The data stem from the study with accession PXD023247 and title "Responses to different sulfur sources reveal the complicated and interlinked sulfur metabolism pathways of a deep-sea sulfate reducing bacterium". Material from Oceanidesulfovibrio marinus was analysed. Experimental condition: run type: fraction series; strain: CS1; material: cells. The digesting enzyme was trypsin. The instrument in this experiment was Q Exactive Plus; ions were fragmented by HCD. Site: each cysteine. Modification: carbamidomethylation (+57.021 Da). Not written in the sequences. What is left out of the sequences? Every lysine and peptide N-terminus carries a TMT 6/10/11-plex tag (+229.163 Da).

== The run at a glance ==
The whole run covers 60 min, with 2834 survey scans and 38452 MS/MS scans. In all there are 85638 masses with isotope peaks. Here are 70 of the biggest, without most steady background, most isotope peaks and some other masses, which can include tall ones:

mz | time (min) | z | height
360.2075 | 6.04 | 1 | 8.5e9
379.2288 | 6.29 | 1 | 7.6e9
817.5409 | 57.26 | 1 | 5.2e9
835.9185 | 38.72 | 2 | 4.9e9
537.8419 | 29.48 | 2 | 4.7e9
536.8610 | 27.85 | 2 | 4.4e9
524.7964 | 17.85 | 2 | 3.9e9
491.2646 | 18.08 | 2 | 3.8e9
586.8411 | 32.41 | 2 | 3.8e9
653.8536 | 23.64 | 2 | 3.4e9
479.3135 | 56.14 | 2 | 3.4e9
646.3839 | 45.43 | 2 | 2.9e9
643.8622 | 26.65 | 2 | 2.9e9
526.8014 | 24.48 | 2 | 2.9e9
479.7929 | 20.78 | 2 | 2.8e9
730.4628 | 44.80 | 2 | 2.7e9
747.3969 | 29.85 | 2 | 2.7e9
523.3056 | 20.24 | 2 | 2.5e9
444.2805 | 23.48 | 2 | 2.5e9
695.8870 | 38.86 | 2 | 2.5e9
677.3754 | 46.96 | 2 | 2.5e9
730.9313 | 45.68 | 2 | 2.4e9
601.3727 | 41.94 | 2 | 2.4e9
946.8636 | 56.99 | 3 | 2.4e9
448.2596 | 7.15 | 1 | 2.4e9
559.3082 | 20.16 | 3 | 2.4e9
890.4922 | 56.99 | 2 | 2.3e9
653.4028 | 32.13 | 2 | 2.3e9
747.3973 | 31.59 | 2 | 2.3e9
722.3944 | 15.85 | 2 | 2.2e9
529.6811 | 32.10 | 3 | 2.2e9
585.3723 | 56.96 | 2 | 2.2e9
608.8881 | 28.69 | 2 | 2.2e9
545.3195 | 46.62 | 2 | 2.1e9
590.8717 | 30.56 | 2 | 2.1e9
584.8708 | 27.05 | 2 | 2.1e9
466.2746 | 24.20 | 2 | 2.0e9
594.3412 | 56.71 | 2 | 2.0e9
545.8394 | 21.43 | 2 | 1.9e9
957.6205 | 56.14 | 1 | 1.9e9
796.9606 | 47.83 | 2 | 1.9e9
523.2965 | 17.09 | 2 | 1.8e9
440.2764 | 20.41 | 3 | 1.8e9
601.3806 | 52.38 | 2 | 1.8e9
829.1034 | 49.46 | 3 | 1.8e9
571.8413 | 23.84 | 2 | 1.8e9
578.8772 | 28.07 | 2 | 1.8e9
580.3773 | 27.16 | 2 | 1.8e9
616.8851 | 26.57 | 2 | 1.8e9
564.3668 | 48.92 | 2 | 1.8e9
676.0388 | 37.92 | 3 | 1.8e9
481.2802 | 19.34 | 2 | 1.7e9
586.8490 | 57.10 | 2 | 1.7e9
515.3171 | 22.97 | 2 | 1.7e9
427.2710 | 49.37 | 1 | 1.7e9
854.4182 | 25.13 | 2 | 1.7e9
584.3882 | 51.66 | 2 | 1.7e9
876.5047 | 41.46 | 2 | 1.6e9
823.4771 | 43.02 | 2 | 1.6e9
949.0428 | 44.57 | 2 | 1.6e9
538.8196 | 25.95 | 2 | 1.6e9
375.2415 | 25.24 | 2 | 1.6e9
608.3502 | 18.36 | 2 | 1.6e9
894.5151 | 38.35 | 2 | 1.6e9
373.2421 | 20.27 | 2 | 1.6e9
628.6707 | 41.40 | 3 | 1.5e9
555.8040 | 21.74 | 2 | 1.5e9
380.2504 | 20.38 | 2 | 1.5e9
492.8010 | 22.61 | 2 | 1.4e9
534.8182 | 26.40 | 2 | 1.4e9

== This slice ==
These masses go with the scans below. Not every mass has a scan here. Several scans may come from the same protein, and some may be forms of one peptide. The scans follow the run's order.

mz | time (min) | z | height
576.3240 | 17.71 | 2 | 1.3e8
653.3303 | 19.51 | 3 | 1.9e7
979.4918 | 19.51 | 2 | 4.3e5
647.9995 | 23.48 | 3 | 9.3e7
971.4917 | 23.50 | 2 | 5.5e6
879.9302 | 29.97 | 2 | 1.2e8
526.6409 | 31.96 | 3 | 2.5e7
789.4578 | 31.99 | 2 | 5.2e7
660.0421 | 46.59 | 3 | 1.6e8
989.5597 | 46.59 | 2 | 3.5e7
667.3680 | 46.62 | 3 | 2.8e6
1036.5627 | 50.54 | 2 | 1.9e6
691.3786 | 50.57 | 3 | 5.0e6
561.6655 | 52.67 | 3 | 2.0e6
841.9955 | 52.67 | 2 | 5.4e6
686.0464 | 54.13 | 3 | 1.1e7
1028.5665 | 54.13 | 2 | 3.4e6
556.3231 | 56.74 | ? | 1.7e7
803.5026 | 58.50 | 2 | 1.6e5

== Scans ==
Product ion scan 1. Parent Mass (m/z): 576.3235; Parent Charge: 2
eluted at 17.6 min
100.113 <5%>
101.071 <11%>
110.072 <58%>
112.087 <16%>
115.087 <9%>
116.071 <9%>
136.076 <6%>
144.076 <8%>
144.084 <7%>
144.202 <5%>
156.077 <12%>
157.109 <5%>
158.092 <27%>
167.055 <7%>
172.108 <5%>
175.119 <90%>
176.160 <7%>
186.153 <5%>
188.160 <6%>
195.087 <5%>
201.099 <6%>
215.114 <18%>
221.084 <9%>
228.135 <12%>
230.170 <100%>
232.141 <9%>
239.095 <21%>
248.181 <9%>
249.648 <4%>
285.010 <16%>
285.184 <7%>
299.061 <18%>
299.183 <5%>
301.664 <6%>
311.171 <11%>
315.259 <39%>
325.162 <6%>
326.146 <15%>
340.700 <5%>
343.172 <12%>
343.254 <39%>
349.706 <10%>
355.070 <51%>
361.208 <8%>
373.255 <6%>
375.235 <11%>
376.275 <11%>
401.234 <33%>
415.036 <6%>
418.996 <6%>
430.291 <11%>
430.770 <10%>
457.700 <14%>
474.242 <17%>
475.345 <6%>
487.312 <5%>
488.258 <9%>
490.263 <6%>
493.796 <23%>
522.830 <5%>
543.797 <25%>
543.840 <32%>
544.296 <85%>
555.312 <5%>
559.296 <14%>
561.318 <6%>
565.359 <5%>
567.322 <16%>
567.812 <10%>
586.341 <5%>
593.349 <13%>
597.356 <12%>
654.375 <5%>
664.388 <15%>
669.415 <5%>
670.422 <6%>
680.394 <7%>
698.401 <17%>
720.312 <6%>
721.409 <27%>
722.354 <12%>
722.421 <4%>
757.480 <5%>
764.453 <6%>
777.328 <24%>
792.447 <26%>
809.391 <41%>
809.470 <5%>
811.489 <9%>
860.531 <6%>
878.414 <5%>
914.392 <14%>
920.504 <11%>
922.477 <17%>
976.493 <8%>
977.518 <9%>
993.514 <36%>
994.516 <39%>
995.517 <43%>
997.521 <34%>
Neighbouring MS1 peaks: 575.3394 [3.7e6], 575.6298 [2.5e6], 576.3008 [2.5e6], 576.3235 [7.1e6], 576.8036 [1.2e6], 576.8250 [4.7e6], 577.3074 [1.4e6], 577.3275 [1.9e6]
Top candidate: LSYAGAQGR
P(correct): 99%
Protein: Glutamate-1-semialdehyde 2,1-aminomutase (hemL, A0A6P1ZE28)
Explained peaks:
* 101.071 = immonium Q
* 112.087 = immonium R-17
* 136.076 = immonium Y
* 157.109 = y(1)-18
* 158.092 = y(1)-17
* 175.119 = y(1)
* 215.114 = y(2)-17
* 230.170 = intact tag
* 232.141 = y(2)
* 315.259 = a(1)
* 343.172 = y(3)-17
* 343.254 = b(1)
* 430.291 = b(2)
* 488.258 = y(5)
* 559.296 = y(6)
* 565.359 = a(3)
* 567.322 = precursor-18^2
* 567.812 = precursor-17^2
* 593.349 = b(3)
* 664.388 = b(4)
* 721.409 = b(5)
* 722.354 = y(7)
* 764.453 = a(6)
* 792.447 = b(6)
* 809.391 = y(8)
* 920.504 = b(7)
* 977.518 = b(8)

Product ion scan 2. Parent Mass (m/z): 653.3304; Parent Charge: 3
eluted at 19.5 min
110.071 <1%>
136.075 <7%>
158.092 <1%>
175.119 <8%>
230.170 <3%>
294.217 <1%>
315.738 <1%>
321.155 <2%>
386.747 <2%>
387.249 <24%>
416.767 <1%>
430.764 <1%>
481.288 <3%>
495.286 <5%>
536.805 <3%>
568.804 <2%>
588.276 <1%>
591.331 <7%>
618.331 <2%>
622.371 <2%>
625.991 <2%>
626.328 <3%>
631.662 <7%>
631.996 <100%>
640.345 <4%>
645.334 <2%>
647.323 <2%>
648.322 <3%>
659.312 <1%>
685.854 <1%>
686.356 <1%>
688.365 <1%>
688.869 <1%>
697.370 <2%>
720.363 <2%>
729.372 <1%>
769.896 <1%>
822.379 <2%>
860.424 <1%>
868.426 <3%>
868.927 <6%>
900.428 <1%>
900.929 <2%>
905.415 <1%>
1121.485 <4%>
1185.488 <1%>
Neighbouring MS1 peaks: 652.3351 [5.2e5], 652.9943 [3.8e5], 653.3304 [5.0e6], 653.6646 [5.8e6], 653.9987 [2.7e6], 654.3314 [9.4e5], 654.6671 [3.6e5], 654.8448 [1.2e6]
Top candidate: KADSEM(+15.99)YASYYR
P(correct): 99%
Protein: Glutamate-1-semialdehyde 2,1-aminomutase (hemL, A0A6P1ZE28)
Explained peaks:
* 136.075 = immonium Y
* 158.092 = y(1)-17
* 175.119 = y(1)
* 230.170 = intact tag
* 294.217 = b(1)^2
* 321.155 = y(2)-17
* 387.249 = b(3)^2
* 430.764 = b(4)^2
* 495.286 = b(5)^2
* 568.804 = b(6)^2
* 588.276 = y(4)
* 631.996 = precursor-64^3
* 647.323 = precursor-18^3
* 659.312 = y(5)
* 685.854 = b(8)^2
* 686.356 = b(8)^2 isotope
* 720.363 = b(9)-18^2
* 729.372 = b(9)^2
* 822.379 = y(6)
* 905.415 = y(7)-64
* 1121.485 = y(9)-64
* 1185.488 = y(9)

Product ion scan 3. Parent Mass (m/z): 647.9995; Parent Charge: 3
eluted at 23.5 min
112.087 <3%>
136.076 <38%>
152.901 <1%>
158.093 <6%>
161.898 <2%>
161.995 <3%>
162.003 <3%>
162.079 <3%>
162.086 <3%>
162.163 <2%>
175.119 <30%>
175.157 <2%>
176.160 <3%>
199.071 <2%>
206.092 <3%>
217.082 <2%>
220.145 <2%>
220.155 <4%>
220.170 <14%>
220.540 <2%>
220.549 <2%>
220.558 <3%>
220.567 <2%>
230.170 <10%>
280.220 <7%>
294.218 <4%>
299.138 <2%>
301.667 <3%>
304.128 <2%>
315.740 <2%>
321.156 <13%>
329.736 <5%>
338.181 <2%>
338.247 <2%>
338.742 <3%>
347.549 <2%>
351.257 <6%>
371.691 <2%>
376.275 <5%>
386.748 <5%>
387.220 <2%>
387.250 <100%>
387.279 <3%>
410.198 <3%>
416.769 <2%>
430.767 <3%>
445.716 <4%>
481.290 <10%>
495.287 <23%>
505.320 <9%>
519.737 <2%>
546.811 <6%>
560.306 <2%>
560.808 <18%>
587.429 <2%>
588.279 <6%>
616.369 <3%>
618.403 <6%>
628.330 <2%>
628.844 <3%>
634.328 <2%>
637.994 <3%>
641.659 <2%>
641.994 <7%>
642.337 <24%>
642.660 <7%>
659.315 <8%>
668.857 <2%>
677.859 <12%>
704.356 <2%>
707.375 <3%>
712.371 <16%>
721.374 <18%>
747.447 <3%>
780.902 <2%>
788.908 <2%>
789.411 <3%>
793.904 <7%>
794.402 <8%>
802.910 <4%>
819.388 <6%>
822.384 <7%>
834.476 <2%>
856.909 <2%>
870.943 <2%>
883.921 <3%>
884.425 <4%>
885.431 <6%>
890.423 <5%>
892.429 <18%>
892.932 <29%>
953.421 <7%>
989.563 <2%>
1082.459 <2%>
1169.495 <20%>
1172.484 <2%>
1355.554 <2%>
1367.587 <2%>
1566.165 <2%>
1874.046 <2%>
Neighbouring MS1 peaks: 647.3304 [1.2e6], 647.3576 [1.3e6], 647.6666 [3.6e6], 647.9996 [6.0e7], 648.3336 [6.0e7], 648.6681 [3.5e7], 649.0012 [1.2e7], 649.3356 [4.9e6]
Compared with scan 2, the neutral mass is about 15.99 Da lighter. The peaks in common include that scan's b(1)^2, b(3)^2, b(4)^2, b(5)^2, y(1), y(4), y(5) and y(6). Moved by the same mass, divided by the ion's charge: scan 2's b(6)^2 to 560.808, b(8)^2 to 677.859, b(9)^2 to 721.374, y(9) to 1169.495.
Top candidate: KADSEMYASYYR
P(correct): 99%
Protein: Glutamate-1-semialdehyde 2,1-aminomutase (hemL, A0A6P1ZE28)
Explained peaks:
* 112.087 = immonium R-17
* 136.076 = immonium Y
* 158.093 = y(1)-17
* 175.119 = y(1)
* 199.071 = internal SE-18
* 217.082 = internal SE
* 230.170 = intact tag
* 294.218 = b(1)^2
* 321.156 = y(2)-17
* 329.736 = b(2)^2
* 338.181 = y(2)
* 387.250 = b(3)^2
* 430.767 = b(4)^2
* 495.287 = b(5)^2
* 560.808 = b(6)^2
* 587.429 = b(1)
* 588.279 = y(4)
* 641.994 = precursor-18^3
* 642.337 = b(7)^2
* 659.315 = y(5)
* 668.857 = b(8)-18^2
* 677.859 = b(8)^2
* 712.371 = b(9)-18^2
* 721.374 = b(9)^2
* 793.904 = b(10)-18^2
* 794.402 = b(10)-17^2
* 802.910 = b(10)^2
* 822.384 = y(6)
* 953.421 = y(7)
* 989.563 = b(5)
* 1082.459 = y(8)
* 1169.495 = y(9)
* 1355.554 = y(11)

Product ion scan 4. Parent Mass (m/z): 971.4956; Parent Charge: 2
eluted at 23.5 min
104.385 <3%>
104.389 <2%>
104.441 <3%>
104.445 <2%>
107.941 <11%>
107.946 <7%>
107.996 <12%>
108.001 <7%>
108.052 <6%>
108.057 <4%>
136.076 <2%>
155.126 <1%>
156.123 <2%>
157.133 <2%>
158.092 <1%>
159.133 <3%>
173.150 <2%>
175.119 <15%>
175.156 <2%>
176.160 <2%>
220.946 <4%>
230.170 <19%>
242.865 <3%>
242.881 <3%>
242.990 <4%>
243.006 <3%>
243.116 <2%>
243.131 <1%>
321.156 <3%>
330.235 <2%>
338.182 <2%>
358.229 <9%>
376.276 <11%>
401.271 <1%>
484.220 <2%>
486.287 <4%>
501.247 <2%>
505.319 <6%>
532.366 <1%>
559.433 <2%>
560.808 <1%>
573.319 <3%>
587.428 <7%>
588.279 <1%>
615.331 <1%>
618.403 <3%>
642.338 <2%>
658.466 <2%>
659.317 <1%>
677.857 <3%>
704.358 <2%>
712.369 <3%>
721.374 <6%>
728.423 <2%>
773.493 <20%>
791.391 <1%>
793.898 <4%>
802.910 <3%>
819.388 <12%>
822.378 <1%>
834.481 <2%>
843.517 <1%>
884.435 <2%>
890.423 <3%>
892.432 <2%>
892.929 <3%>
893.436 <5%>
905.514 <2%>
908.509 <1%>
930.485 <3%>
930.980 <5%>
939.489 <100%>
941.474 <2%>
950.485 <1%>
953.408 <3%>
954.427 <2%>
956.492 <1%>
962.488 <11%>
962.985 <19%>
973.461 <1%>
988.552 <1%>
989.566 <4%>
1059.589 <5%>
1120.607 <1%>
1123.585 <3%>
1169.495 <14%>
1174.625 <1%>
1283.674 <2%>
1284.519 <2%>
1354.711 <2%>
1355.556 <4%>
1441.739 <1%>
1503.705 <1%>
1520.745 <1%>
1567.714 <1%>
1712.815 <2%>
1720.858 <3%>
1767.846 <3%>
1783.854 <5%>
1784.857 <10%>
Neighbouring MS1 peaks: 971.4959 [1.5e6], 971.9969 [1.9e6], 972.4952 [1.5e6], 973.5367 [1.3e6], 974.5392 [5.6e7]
The same neutral mass as scan 3, at another charge and at about the same time. Shared peaks include that scan's b(10)^2, y(1), y(2), y(4), y(5), y(6), y(9) and y(11).
Top candidate: KADSEMYASYYR
P(correct): 99%
Protein: Glutamate-1-semialdehyde 2,1-aminomutase (hemL, A0A6P1ZE28)
Explained peaks:
* 136.076 = immonium Y
* 158.092 = y(1)-17
* 175.119 = y(1)
* 230.170 = intact tag
* 321.156 = y(2)-17
* 338.182 = y(2)
* 484.220 = y(3)-17
* 501.247 = y(3)
* 559.433 = a(1)
* 560.808 = b(6)^2
* 587.428 = b(1)
* 588.279 = y(4)
* 642.338 = b(7)^2
* 658.466 = b(2)
* 659.317 = y(5)
* 677.857 = b(8)^2
* 712.369 = b(9)-18^2
* 721.374 = b(9)^2
* 773.493 = b(3)
* 793.898 = b(10)-18^2
* 802.910 = b(10)^2
* 822.378 = y(6)
* 884.435 = b(11)^2
* 962.488 = precursor-18^2
* 962.985 = precursor-17^2
* 989.566 = b(5)
* 1120.607 = b(6)
* 1169.495 = y(9)
* 1283.674 = b(7)
* 1284.519 = y(10)
* 1354.711 = b(8)
* 1355.556 = y(11)
* 1441.739 = b(9)

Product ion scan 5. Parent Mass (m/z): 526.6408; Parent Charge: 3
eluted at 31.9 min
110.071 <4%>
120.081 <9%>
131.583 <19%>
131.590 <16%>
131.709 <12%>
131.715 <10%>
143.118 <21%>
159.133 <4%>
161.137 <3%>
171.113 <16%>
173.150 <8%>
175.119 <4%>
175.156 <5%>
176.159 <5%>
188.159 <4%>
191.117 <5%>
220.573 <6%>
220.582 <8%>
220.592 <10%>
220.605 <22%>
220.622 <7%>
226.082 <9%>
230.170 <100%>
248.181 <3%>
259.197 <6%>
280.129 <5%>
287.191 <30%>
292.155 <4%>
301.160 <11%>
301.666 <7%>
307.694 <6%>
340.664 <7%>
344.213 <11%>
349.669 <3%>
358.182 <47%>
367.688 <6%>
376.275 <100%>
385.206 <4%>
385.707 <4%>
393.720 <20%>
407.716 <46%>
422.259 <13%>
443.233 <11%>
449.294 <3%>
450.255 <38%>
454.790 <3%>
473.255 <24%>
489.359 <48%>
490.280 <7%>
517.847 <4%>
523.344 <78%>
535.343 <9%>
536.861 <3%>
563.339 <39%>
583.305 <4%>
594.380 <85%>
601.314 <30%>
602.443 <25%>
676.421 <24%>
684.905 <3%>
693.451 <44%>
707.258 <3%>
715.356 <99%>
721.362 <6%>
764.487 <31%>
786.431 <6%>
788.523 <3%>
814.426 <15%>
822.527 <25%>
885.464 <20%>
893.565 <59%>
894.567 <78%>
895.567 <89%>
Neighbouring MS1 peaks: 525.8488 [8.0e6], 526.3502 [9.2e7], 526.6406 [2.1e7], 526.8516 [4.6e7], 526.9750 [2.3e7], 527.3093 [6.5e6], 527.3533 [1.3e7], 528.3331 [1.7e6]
Top candidate: GGEQNVAVAFK
P(correct): 99%
Protein: DUF2333 domain-containing protein (DQK91_03720, A0A6P1ZJL6)
Explained peaks:
* 120.081 = immonium F
* 230.170 = intact tag
* 259.197 = a(1)
* 287.191 = b(1)
* 344.213 = b(2)
* 376.275 = y(1)
* 473.255 = b(3)
* 523.344 = y(2)
* 583.305 = b(4)-18
* 594.380 = y(3)
* 601.314 = b(4)
* 676.421 = y(4)-17
* 693.451 = y(4)
* 715.356 = b(5)
* 764.487 = y(5)
* 786.431 = a(6)
* 814.426 = b(6)
* 885.464 = b(7)

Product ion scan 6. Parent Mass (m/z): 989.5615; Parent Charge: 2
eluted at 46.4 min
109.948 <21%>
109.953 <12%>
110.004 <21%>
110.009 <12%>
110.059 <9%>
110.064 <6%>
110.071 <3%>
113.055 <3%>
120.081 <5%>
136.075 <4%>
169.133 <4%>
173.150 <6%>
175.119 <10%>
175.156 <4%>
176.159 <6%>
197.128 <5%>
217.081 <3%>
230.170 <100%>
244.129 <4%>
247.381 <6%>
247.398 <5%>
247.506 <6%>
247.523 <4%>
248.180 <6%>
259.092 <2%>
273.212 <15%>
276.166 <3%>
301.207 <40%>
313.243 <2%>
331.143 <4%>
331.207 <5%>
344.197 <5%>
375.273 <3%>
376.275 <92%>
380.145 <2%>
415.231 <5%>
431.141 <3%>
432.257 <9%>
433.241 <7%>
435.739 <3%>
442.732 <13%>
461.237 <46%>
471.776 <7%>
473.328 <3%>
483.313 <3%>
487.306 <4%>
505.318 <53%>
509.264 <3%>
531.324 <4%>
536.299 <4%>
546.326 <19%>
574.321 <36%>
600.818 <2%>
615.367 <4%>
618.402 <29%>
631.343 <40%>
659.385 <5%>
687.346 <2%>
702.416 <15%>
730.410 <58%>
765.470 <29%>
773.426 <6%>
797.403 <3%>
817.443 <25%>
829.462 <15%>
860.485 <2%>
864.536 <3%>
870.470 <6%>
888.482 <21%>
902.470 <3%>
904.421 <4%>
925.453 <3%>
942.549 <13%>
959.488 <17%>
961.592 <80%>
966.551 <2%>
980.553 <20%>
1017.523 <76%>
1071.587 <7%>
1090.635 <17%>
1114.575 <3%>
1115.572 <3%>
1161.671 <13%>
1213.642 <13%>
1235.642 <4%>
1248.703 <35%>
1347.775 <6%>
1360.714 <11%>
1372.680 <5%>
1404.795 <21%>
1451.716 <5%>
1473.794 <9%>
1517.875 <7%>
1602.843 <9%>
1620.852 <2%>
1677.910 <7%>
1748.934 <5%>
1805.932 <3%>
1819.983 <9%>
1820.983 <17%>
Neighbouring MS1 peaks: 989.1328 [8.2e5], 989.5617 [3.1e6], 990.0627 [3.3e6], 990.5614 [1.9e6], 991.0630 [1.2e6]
Top candidate: ACLGVSAEPVFIEK
P(correct): 99%
Protein: Glutamate-1-semialdehyde 2,1-aminomutase (hemL, A0A6P1ZE28)
Explained peaks:
* 120.081 = immonium F
* 169.133 = internal PV-28
* 197.128 = internal PV
* 230.170 = intact tag
* 244.129 = internal GVS
* 273.212 = a(1)
* 301.207 = b(1)
* 331.143 = internal CLG
* 344.197 = internal PVF
* 376.275 = y(1)
* 433.241 = a(2)
* 461.237 = b(2)
* 487.306 = y(2)-18
* 505.318 = y(2)
* 546.326 = a(3)
* 574.321 = b(3)
* 618.402 = y(3)
* 631.343 = b(4)
* 702.416 = a(5)
* 730.410 = b(5)
* 765.470 = y(4)
* 817.443 = b(6)
* 860.485 = a(7)
* 864.536 = y(5)
* 870.470 = b(7)-18
* 888.482 = b(7)
* 961.592 = y(6)
* 980.553 = precursor-18^2
* 1017.523 = b(8)
* 1090.635 = y(7)
* 1114.575 = b(9)
* 1115.572 = b(9) isotope
* 1161.671 = y(8)
* 1213.642 = b(10)
* 1248.703 = y(9)
* 1347.775 = y(10)
* 1360.714 = b(11)
* 1404.795 = y(11)
* 1473.794 = b(12)
* 1517.875 = y(12)
* 1602.843 = b(13)
* 1677.910 = y(13)

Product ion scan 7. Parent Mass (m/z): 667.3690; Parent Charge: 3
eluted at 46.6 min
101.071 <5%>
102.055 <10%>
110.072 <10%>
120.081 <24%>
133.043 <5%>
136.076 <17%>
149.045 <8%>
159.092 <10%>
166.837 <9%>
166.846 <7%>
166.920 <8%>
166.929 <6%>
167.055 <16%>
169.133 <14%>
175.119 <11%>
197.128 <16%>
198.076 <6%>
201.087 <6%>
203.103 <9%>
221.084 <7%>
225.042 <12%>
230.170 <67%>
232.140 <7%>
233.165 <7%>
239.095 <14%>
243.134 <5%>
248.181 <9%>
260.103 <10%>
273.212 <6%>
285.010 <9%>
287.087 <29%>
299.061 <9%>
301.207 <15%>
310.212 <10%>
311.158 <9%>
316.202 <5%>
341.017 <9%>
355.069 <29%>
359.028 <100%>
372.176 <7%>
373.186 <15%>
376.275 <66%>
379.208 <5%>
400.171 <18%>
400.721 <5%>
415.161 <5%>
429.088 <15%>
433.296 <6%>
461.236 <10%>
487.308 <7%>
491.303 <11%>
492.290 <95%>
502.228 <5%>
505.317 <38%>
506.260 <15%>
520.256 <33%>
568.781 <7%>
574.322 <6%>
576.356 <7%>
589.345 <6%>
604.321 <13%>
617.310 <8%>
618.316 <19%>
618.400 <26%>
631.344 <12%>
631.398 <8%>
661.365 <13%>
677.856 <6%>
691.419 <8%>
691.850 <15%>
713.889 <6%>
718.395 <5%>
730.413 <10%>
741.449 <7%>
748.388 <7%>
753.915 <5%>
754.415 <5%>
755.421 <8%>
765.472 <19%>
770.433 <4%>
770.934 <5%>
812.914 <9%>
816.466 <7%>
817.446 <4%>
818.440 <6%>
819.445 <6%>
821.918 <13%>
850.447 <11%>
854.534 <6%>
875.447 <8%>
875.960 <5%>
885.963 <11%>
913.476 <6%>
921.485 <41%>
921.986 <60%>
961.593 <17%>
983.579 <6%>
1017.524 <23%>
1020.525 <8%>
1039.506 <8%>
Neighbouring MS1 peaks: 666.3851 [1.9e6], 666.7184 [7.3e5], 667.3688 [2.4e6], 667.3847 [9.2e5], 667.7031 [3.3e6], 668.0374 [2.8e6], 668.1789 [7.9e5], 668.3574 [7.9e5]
Relative to scan 6, this peptide measures about 21.98 Da heavier. Recurring here: scan 6's b(4), b(5), b(6), y(1), y(2), y(3), y(4) and y(6). Moved by the same mass: scan 6's b(8) to 1039.506.
Top candidate: ACLGVSAEPVFIEK + a sodium ion in place of a proton (+21.982 Da) (site open)
P(correct): 90%
Protein: Glutamate-1-semialdehyde 2,1-aminomutase (hemL, A0A6P1ZE28)
Explained peaks:
* 102.055 = immonium E
* 120.081 = immonium F
* 133.043 = immonium C(cam)
* 230.170 = intact tag
* 273.212 = a(1)
* 301.207 = b(1)
* 376.275 = y(1)
* 461.236 = b(2)
* 487.308 = y(2)-18
* 505.317 = y(2)
* 574.322 = b(3)
* 618.400 = y(3)
* 631.344 = b(4)
* 661.365 = precursor-18^3
* 713.889 = y(11)^2
* 730.413 = b(5)
* 765.472 = y(4)
* 770.433 = y(12)^2
* 770.934 = y(12)^2 isotope
* 817.446 = b(6)
* 850.447 = y(13)^2
* 961.593 = y(6)
* 1039.506 = b(8)

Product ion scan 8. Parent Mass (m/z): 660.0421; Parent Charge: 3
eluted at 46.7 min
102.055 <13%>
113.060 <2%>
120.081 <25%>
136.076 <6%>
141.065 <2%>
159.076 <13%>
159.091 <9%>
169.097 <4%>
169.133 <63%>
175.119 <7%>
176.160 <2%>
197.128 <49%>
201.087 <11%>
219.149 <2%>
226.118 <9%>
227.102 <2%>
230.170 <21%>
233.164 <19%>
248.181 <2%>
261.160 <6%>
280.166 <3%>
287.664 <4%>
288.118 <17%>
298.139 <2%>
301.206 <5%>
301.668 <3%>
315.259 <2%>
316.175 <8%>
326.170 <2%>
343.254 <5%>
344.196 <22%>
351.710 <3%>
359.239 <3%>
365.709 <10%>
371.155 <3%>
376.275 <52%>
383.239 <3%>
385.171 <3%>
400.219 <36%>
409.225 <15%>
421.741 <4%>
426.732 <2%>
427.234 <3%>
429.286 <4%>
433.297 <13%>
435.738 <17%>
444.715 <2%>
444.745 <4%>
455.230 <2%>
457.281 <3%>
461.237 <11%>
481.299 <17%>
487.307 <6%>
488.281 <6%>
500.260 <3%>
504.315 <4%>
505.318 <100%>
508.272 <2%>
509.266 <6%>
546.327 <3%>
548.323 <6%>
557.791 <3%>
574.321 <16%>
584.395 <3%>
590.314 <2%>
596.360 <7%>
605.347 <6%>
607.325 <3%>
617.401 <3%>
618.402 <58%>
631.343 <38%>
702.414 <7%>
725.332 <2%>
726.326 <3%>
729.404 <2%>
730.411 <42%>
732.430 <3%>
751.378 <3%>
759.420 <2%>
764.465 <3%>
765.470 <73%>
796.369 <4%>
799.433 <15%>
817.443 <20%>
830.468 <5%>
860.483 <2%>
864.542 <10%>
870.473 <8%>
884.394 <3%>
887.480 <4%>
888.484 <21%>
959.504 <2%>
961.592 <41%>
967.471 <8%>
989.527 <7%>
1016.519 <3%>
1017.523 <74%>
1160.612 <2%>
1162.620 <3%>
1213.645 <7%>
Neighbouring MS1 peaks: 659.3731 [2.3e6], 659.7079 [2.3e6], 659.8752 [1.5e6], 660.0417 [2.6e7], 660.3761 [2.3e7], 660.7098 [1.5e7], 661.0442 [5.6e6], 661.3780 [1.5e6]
Same neutral mass as scan 6, in a different charge state and at about the same time. Recurring here: scan 6's b(8), b(10), y(1), y(2), y(3), y(4), y(5) and y(6).
Top candidate: ACLGVSAEPVFIEK
P(correct): 99%
Protein: Glutamate-1-semialdehyde 2,1-aminomutase (hemL, A0A6P1ZE28)
Explained peaks:
* 102.055 = immonium E
* 120.081 = immonium F
* 141.065 = internal SA-18
* 159.076 = internal SA
* 169.133 = internal PV-28
* 197.128 = internal PV
* 201.087 = internal AE
* 227.102 = internal EP
* 230.170 = intact tag
* 233.164 = internal FI-28
* 261.160 = internal FI
* 288.118 = internal SAE
* 298.139 = internal AEP
* 301.206 = b(1)
* 326.170 = internal EPV
* 344.196 = internal PVF
* 376.275 = y(1)
* 383.239 = y(4)^2
* 385.171 = internal SAEP
* 457.281 = internal PVFI
* 461.237 = b(2)
* 481.299 = y(6)^2
* 487.307 = y(2)-18
* 505.318 = y(2)
* 546.327 = a(3)
* 574.321 = b(3)
* 618.402 = y(3)
* 631.343 = b(4)
* 702.414 = a(5)
* 730.411 = b(5)
* 765.470 = y(4)
* 799.433 = b(6)-18
* 817.443 = b(6)
* 860.483 = a(7)
* 864.542 = y(5)
* 870.473 = b(7)-18
* 888.484 = b(7)
* 961.592 = y(6)
* 989.527 = a(8)
* 1017.523 = b(8)
* 1213.645 = b(10)
Likely also present: LAGLMDEALR (2+), giving y(1) 175.119, y(3) 359.239, y(4) 488.281, b(4) 584.395, b(6) 830.468, b(7) 959.504

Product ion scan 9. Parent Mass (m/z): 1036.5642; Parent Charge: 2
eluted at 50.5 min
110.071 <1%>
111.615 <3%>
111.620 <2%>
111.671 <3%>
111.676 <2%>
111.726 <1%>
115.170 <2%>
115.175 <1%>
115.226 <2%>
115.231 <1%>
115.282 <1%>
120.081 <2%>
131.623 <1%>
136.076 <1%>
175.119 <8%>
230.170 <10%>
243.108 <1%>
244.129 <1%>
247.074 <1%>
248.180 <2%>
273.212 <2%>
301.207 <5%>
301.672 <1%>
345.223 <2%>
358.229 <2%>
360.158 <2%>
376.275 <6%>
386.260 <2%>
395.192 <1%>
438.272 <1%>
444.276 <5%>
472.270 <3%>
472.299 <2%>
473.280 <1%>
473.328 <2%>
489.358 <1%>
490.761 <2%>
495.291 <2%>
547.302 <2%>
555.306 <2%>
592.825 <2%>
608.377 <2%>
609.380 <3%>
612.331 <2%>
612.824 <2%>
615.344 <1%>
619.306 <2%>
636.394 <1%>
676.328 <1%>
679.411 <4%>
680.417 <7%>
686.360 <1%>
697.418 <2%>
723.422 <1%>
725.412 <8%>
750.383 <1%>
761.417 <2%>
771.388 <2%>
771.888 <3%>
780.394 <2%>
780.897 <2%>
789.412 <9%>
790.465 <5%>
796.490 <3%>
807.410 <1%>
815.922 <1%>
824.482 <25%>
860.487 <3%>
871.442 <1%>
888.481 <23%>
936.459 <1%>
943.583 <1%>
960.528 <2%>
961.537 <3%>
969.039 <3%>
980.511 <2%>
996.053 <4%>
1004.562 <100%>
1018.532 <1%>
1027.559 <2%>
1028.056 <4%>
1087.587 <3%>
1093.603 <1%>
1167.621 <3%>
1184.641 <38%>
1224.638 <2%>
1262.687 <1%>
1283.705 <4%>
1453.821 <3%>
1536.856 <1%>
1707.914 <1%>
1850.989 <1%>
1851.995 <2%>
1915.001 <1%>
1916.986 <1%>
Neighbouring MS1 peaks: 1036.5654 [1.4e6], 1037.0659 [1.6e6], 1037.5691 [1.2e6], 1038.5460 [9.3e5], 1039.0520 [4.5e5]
Top candidate: AGNM(+15.99)GLVPPAEGFLQGLR
P(correct): 99%
Protein: Glutamate-1-semialdehyde 2,1-aminomutase (hemL, A0A6P1ZE28)
Explained peaks:
* 120.081 = immonium F
* 175.119 = y(1)
* 230.170 = intact tag
* 273.212 = a(1)
* 301.207 = b(1)
* 345.223 = y(3)
* 358.229 = b(2)
* 395.192 = internal PPAE
* 444.276 = a(3)
* 472.270 = b(3)
* 473.280 = y(4)
* 555.306 = b(4)-64
* 592.825 = y(11)^2
* 612.331 = b(5)-64
* 619.306 = b(4)
* 676.328 = b(5)
* 725.412 = b(6)-64
* 761.417 = a(6)
* 789.412 = b(6)
* 824.482 = b(7)-64
* 860.487 = a(7)
* 888.481 = b(7)
* 1004.562 = precursor-64^2
* 1027.559 = precursor-18^2
* 1028.056 = precursor-17^2
* 1087.587 = y(10)
* 1167.621 = y(11)-17
* 1184.641 = y(11)
* 1283.705 = y(12)
* 1453.821 = y(14)
* 1536.856 = y(15)-64
* 1707.914 = y(17)-64

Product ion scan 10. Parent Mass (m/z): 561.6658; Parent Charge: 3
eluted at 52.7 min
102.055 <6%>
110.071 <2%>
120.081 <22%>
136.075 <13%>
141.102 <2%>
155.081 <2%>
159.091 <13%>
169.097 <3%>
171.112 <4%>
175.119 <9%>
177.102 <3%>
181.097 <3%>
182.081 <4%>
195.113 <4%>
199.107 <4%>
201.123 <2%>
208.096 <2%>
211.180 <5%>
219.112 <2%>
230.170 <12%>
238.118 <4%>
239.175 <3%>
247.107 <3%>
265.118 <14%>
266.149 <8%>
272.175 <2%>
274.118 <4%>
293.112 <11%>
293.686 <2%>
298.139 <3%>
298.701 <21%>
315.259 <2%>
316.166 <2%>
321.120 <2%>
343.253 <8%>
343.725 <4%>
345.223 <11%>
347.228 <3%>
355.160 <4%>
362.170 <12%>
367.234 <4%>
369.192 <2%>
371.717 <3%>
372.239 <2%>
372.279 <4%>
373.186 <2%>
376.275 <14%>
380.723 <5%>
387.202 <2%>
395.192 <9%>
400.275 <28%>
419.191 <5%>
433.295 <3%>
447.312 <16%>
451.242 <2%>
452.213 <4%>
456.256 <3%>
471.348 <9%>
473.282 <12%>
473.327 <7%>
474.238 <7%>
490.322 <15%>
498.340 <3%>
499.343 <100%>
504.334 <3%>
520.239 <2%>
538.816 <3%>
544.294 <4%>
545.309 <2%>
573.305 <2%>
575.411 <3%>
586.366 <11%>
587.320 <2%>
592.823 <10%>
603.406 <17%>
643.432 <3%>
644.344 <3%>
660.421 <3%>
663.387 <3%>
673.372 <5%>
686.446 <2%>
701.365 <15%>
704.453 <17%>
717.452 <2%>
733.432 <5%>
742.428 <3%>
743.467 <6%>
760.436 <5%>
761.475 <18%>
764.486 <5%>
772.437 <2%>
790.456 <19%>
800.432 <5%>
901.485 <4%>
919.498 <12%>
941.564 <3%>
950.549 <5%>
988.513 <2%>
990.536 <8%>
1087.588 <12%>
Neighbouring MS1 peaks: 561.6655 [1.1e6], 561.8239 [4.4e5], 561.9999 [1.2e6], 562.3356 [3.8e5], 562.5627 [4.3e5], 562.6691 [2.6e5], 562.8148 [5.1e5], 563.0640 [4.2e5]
Compared with scan 9, the neutral mass is about 389.14 Da lighter. Shared peaks include scan 9's y(1), y(3), y(4), y(10) and y(11)^2. Moved by the same mass: that scan's b(6) to 400.275 (b(2) here), b(7) to 499.343 (b(3) here).
Top candidate: GLVPPAEGFLQGLR
P(correct): 98%
Protein: Glutamate-1-semialdehyde 2,1-aminomutase (hemL, A0A6P1ZE28)
Explained peaks:
* 102.055 = immonium E
* 120.081 = immonium F
* 141.102 = internal PA-28
* 169.097 = internal PA
* 171.112 = internal GL
* 175.119 = y(1)
* 195.113 = internal PP
* 230.170 = intact tag
* 266.149 = internal PPA
* 293.686 = y(5)^2
* 298.139 = internal PAE
* 345.223 = y(3)
* 355.160 = internal PAEG
* 372.279 = a(2)
* 395.192 = internal PPAE
* 400.275 = b(2)
* 451.242 = y(8)-18^2
* 452.213 = internal PPAEG
* 456.256 = y(4)-17
* 471.348 = a(3)
* 473.282 = y(4)
* 499.343 = b(3)
* 544.294 = y(10)^2
* 586.366 = y(5)
* 592.823 = y(11)^2
* 733.432 = y(6)
* 764.486 = b(6)
* 790.456 = y(7)
* 901.485 = y(8)-18
* 919.498 = y(8)
* 950.549 = b(8)
* 990.536 = y(9)
* 1087.588 = y(10)

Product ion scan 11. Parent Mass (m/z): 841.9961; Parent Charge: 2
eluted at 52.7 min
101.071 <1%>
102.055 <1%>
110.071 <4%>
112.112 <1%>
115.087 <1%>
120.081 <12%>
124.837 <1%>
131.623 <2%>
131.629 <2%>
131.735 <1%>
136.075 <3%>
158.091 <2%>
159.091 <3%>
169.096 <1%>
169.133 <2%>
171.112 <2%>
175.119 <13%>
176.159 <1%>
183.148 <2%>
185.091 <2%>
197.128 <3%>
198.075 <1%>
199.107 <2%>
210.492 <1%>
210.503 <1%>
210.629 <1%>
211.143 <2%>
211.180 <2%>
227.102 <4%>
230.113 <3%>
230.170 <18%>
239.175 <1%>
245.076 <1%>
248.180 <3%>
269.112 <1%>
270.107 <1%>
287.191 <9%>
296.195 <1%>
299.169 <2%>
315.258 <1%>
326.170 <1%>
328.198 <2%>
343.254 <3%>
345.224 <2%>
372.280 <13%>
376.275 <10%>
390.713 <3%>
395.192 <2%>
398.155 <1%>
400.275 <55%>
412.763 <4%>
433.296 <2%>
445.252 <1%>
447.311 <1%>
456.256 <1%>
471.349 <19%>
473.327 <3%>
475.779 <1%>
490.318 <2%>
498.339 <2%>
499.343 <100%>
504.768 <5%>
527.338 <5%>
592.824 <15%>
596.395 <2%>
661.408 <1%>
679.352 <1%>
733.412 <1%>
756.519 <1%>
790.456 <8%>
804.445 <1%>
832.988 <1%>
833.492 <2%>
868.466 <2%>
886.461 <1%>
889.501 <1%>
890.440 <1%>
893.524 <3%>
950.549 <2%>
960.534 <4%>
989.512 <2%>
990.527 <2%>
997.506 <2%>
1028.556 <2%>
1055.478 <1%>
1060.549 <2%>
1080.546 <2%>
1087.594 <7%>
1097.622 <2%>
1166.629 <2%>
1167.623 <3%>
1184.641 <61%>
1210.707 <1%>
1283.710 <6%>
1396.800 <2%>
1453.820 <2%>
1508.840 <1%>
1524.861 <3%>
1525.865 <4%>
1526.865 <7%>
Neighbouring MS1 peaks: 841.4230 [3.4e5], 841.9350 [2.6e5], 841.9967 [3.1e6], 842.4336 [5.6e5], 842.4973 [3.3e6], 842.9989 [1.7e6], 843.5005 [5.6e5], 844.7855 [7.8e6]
Same neutral mass as scan 10, at another charge and at about the same time. The peaks in common include scan 10's b(3), b(8), y(1), y(3), y(7), y(9), y(10) and y(11)^2.
Top candidate: GLVPPAEGFLQGLR
P(correct): 99%
Protein: Glutamate-1-semialdehyde 2,1-aminomutase (hemL, A0A6P1ZE28)
Explained peaks:
* 101.071 = immonium Q
* 102.055 = immonium E
* 120.081 = immonium F
* 158.091 = y(1)-17
* 169.096 = internal PA
* 169.133 = internal VP-28
* 171.112 = internal GL
* 175.119 = y(1)
* 197.128 = internal VP
* 230.170 = intact tag
* 287.191 = b(1)
* 299.169 = internal LQG
* 328.198 = y(3)-17
* 345.224 = y(3)
* 372.280 = a(2)
* 395.192 = internal PPAE
* 400.275 = b(2)
* 456.256 = y(4)-17
* 471.349 = a(3)
* 499.343 = b(3)
* 592.824 = y(11)^2
* 596.395 = b(4)
* 790.456 = y(7)
* 832.988 = precursor-18^2
* 833.492 = precursor-18^2 isotope
* 893.524 = b(7)
* 950.549 = b(8)
* 990.527 = y(9)
* 1087.594 = y(10)
* 1097.622 = b(9)
* 1166.629 = y(11)-18
* 1167.623 = y(11)-17
* 1184.641 = y(11)
* 1210.707 = b(10)
* 1283.710 = y(12)
* 1396.800 = y(13)

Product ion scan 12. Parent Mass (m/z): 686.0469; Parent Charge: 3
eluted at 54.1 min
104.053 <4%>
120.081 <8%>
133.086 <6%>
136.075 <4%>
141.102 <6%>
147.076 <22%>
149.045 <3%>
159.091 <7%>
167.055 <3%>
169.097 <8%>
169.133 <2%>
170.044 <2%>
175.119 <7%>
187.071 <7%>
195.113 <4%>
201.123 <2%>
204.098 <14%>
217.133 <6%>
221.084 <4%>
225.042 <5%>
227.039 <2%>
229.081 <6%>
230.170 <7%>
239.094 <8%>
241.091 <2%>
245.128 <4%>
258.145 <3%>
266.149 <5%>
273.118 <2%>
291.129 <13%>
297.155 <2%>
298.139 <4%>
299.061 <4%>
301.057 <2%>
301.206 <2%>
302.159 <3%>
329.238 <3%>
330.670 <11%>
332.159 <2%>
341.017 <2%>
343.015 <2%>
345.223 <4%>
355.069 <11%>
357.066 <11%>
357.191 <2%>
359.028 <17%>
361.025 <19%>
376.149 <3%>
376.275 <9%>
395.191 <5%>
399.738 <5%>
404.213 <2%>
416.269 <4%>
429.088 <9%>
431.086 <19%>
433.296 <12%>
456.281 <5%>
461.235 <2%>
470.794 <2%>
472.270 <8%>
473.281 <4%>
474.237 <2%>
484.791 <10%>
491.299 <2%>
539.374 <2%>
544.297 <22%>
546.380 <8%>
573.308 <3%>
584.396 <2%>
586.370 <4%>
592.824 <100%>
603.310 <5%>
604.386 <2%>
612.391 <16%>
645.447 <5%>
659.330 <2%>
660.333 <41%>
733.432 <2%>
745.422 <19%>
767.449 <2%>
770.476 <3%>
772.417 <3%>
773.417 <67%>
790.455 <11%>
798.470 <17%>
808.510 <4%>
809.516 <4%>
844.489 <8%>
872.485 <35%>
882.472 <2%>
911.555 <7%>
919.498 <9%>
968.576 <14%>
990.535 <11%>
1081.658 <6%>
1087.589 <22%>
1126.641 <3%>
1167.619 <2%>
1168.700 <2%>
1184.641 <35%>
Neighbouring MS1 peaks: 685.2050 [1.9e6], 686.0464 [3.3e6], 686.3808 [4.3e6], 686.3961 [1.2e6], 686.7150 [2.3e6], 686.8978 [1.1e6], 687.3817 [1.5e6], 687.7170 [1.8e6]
Compared with scan 9, the neutral mass is about 15.99 Da lighter. Shared peaks include scan 9's b(1), b(3), y(1), y(3), y(4), y(10), y(11) and y(11)^2. Shifted by that mass: that scan's b(4) to 603.310, b(5) to 660.333, b(6) to 773.417, b(7) to 872.485.
Top candidate: AGNMGLVPPAEGFLQGLR
P(correct): 99%
Protein: Glutamate-1-semialdehyde 2,1-aminomutase (hemL, A0A6P1ZE28)
Explained peaks:
* 104.053 = immonium M
* 120.081 = immonium F
* 141.102 = internal PA-28
* 169.097 = internal PA
* 175.119 = y(1)
* 187.071 = internal EG
* 195.113 = internal PP
* 230.170 = intact tag
* 266.149 = internal PPA
* 298.139 = internal PAE
* 301.206 = b(1)
* 345.223 = y(3)
* 395.191 = internal PPAE
* 472.270 = b(3)
* 473.281 = y(4)
* 544.297 = y(10)^2
* 586.370 = y(5)
* 592.824 = y(11)^2
* 603.310 = b(4)
* 660.333 = b(5)
* 733.432 = y(6)
* 745.422 = a(6)
* 773.417 = b(6)
* 790.455 = y(7)
* 844.489 = a(7)
* 872.485 = b(7)
* 919.498 = y(8)
* 990.535 = y(9)
* 1087.589 = y(10)
* 1167.619 = y(11)-17
* 1184.641 = y(11)

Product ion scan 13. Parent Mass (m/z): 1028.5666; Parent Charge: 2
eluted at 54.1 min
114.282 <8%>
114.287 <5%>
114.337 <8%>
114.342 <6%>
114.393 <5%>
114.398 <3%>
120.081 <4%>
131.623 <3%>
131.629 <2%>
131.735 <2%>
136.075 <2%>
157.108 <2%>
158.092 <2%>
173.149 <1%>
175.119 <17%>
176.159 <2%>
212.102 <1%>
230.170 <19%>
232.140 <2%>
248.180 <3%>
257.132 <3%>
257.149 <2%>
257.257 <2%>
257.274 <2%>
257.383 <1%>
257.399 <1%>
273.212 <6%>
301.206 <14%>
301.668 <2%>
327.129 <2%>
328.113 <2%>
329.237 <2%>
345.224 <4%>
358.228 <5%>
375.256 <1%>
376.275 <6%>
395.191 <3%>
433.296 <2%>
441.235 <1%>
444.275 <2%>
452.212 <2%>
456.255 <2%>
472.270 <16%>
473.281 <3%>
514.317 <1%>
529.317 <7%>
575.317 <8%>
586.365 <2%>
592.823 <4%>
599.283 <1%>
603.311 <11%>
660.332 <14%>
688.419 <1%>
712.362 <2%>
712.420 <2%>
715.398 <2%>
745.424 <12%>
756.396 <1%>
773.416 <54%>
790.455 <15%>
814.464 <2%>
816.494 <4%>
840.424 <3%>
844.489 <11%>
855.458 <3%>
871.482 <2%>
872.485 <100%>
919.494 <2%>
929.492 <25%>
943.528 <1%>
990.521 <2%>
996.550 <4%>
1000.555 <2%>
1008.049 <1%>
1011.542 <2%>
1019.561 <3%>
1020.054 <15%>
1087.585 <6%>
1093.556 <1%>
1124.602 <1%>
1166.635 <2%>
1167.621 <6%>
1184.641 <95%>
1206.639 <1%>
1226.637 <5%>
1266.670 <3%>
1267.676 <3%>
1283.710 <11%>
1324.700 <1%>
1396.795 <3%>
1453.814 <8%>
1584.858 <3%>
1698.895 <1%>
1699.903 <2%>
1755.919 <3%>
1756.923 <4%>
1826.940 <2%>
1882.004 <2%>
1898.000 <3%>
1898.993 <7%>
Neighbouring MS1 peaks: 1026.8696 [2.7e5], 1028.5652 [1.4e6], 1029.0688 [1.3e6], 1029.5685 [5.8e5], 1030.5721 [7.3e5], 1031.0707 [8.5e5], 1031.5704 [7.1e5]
Same neutral mass as scan 12, in a different charge state and at about the same time. Recurring here: that scan's y(3), y(4), y(5), y(7), y(8), y(10), y(11) and y(11)^2.
Top candidate: AGNMGLVPPAEGFLQGLR
P(correct): 99%
Protein: Glutamate-1-semialdehyde 2,1-aminomutase (hemL, A0A6P1ZE28)
Explained peaks:
* 120.081 = immonium F
* 157.108 = y(1)-18
* 158.092 = y(1)-17
* 175.119 = y(1)
* 230.170 = intact tag
* 273.212 = a(1)
* 301.206 = b(1)
* 345.224 = y(3)
* 358.228 = b(2)
* 395.191 = internal PPAE
* 444.275 = a(3)
* 452.212 = internal PPAEG
* 456.255 = y(4)-17
* 472.270 = b(3)
* 473.281 = y(4)
* 575.317 = a(4)
* 586.365 = y(5)
* 592.823 = y(11)^2
* 599.283 = internal PPAEGF
* 603.311 = b(4)
* 660.332 = b(5)
* 745.424 = a(6)
* 756.396 = b(6)-17
* 773.416 = b(6)
* 790.455 = y(7)
* 844.489 = a(7)
* 855.458 = b(7)-17
* 872.485 = b(7)
* 919.494 = y(8)
* 1019.561 = precursor-18^2
* 1020.054 = precursor-17^2
* 1087.585 = y(10)
* 1166.635 = y(11)-18
* 1167.621 = y(11)-17
* 1184.641 = y(11)
* 1266.670 = b(11)
* 1267.676 = b(11) isotope
* 1283.710 = y(12)
* 1396.795 = y(13)
* 1453.814 = y(14)
* 1584.858 = y(15)
* 1698.895 = y(16)
* 1699.903 = y(16) isotope
* 1755.919 = y(17)
* 1756.923 = y(17) isotope
* 1882.004 = b(17)

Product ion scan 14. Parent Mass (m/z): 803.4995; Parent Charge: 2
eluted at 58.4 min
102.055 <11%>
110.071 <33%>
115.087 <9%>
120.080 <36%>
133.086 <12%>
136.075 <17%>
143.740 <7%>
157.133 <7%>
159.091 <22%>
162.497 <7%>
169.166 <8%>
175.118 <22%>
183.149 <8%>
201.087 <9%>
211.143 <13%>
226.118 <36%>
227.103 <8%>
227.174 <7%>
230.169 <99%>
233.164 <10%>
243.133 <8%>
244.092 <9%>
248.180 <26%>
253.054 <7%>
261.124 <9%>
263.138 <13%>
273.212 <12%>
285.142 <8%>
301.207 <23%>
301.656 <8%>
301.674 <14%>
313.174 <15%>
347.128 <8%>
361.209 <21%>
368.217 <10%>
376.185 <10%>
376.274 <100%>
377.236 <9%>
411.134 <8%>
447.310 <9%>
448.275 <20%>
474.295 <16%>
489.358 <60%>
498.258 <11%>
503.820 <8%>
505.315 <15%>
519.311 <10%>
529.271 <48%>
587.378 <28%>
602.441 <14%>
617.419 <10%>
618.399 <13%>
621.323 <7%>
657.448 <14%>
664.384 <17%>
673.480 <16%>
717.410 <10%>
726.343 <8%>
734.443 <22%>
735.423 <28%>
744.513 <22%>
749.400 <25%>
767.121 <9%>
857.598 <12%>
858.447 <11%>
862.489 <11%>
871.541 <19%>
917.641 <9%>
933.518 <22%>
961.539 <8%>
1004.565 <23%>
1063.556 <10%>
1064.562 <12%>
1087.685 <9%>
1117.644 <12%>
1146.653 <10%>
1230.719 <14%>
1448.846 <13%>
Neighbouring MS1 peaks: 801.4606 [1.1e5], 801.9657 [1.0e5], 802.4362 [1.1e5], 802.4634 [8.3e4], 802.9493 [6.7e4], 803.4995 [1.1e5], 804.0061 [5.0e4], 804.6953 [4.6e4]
Top candidate: AFATELAAILK
P(correct): 90%
Protein: Glutamate-1-semialdehyde 2,1-aminomutase (hemL, A0A6P1ZE28)
Explained peaks:
* 102.055 = immonium E
* 120.080 = immonium F
* 230.169 = intact tag
* 273.212 = a(1)
* 301.207 = b(1)
* 376.274 = y(1)
* 448.275 = b(2)
* 489.358 = y(2)
* 519.311 = b(3)
* 602.441 = y(3)
* 673.480 = y(4)
* 744.513 = y(5)
* 749.400 = b(5)
* 857.598 = y(6)
* 862.489 = b(6)
* 933.518 = b(7)
* 1004.565 = b(8)
* 1087.685 = y(8)
* 1117.644 = b(9)
* 1230.719 = b(10)

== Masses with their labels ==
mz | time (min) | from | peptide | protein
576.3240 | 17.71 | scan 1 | LSYAGAQGR | hemL
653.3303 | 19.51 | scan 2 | KADSEM(+15.99)YASYYR | hemL
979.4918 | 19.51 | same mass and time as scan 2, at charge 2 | KADSEM(+15.99)YASYYR | hemL
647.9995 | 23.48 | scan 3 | KADSEMYASYYR | hemL
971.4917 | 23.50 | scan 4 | KADSEMYASYYR | hemL
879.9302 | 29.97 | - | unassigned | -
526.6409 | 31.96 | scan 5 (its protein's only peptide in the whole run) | GGEQNVAVAFK | DUF2333 domain-containing protein (A0A6P1ZJL6) (rests on one peptide)
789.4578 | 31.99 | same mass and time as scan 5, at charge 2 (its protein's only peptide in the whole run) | GGEQNVAVAFK | DUF2333 domain-containing protein (A0A6P1ZJL6) (rests on one peptide)
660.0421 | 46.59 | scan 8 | ACLGVSAEPVFIEK | hemL
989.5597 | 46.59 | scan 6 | ACLGVSAEPVFIEK | hemL
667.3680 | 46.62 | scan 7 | ACLGVSAEPVFIEK, carrying a sodium ion in place of a proton (+21.982 Da) at an undetermined site | hemL
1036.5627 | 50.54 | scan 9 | AGNM(+15.99)GLVPPAEGFLQGLR | hemL
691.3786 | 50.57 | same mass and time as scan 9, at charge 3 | AGNM(+15.99)GLVPPAEGFLQGLR | hemL
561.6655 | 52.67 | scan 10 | GLVPPAEGFLQGLR | hemL
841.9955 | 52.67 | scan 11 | GLVPPAEGFLQGLR | hemL
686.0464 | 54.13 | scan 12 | AGNMGLVPPAEGFLQGLR | hemL
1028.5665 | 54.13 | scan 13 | AGNMGLVPPAEGFLQGLR | hemL
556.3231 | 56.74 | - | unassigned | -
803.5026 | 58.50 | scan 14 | AFATELAAILK | hemL

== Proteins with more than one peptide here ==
- Scans 1, 2, 3, 4, 6, 7, 8, 9, 10, 11, 12, 13 and 14: 6 peptides of Glutamate-1-semialdehyde 2,1-aminomutase (hemL, A0A6P1ZE28). These scans cover residues 25-38, 207-224, 245-253, 329-339 and 371-382 of its 422 residues.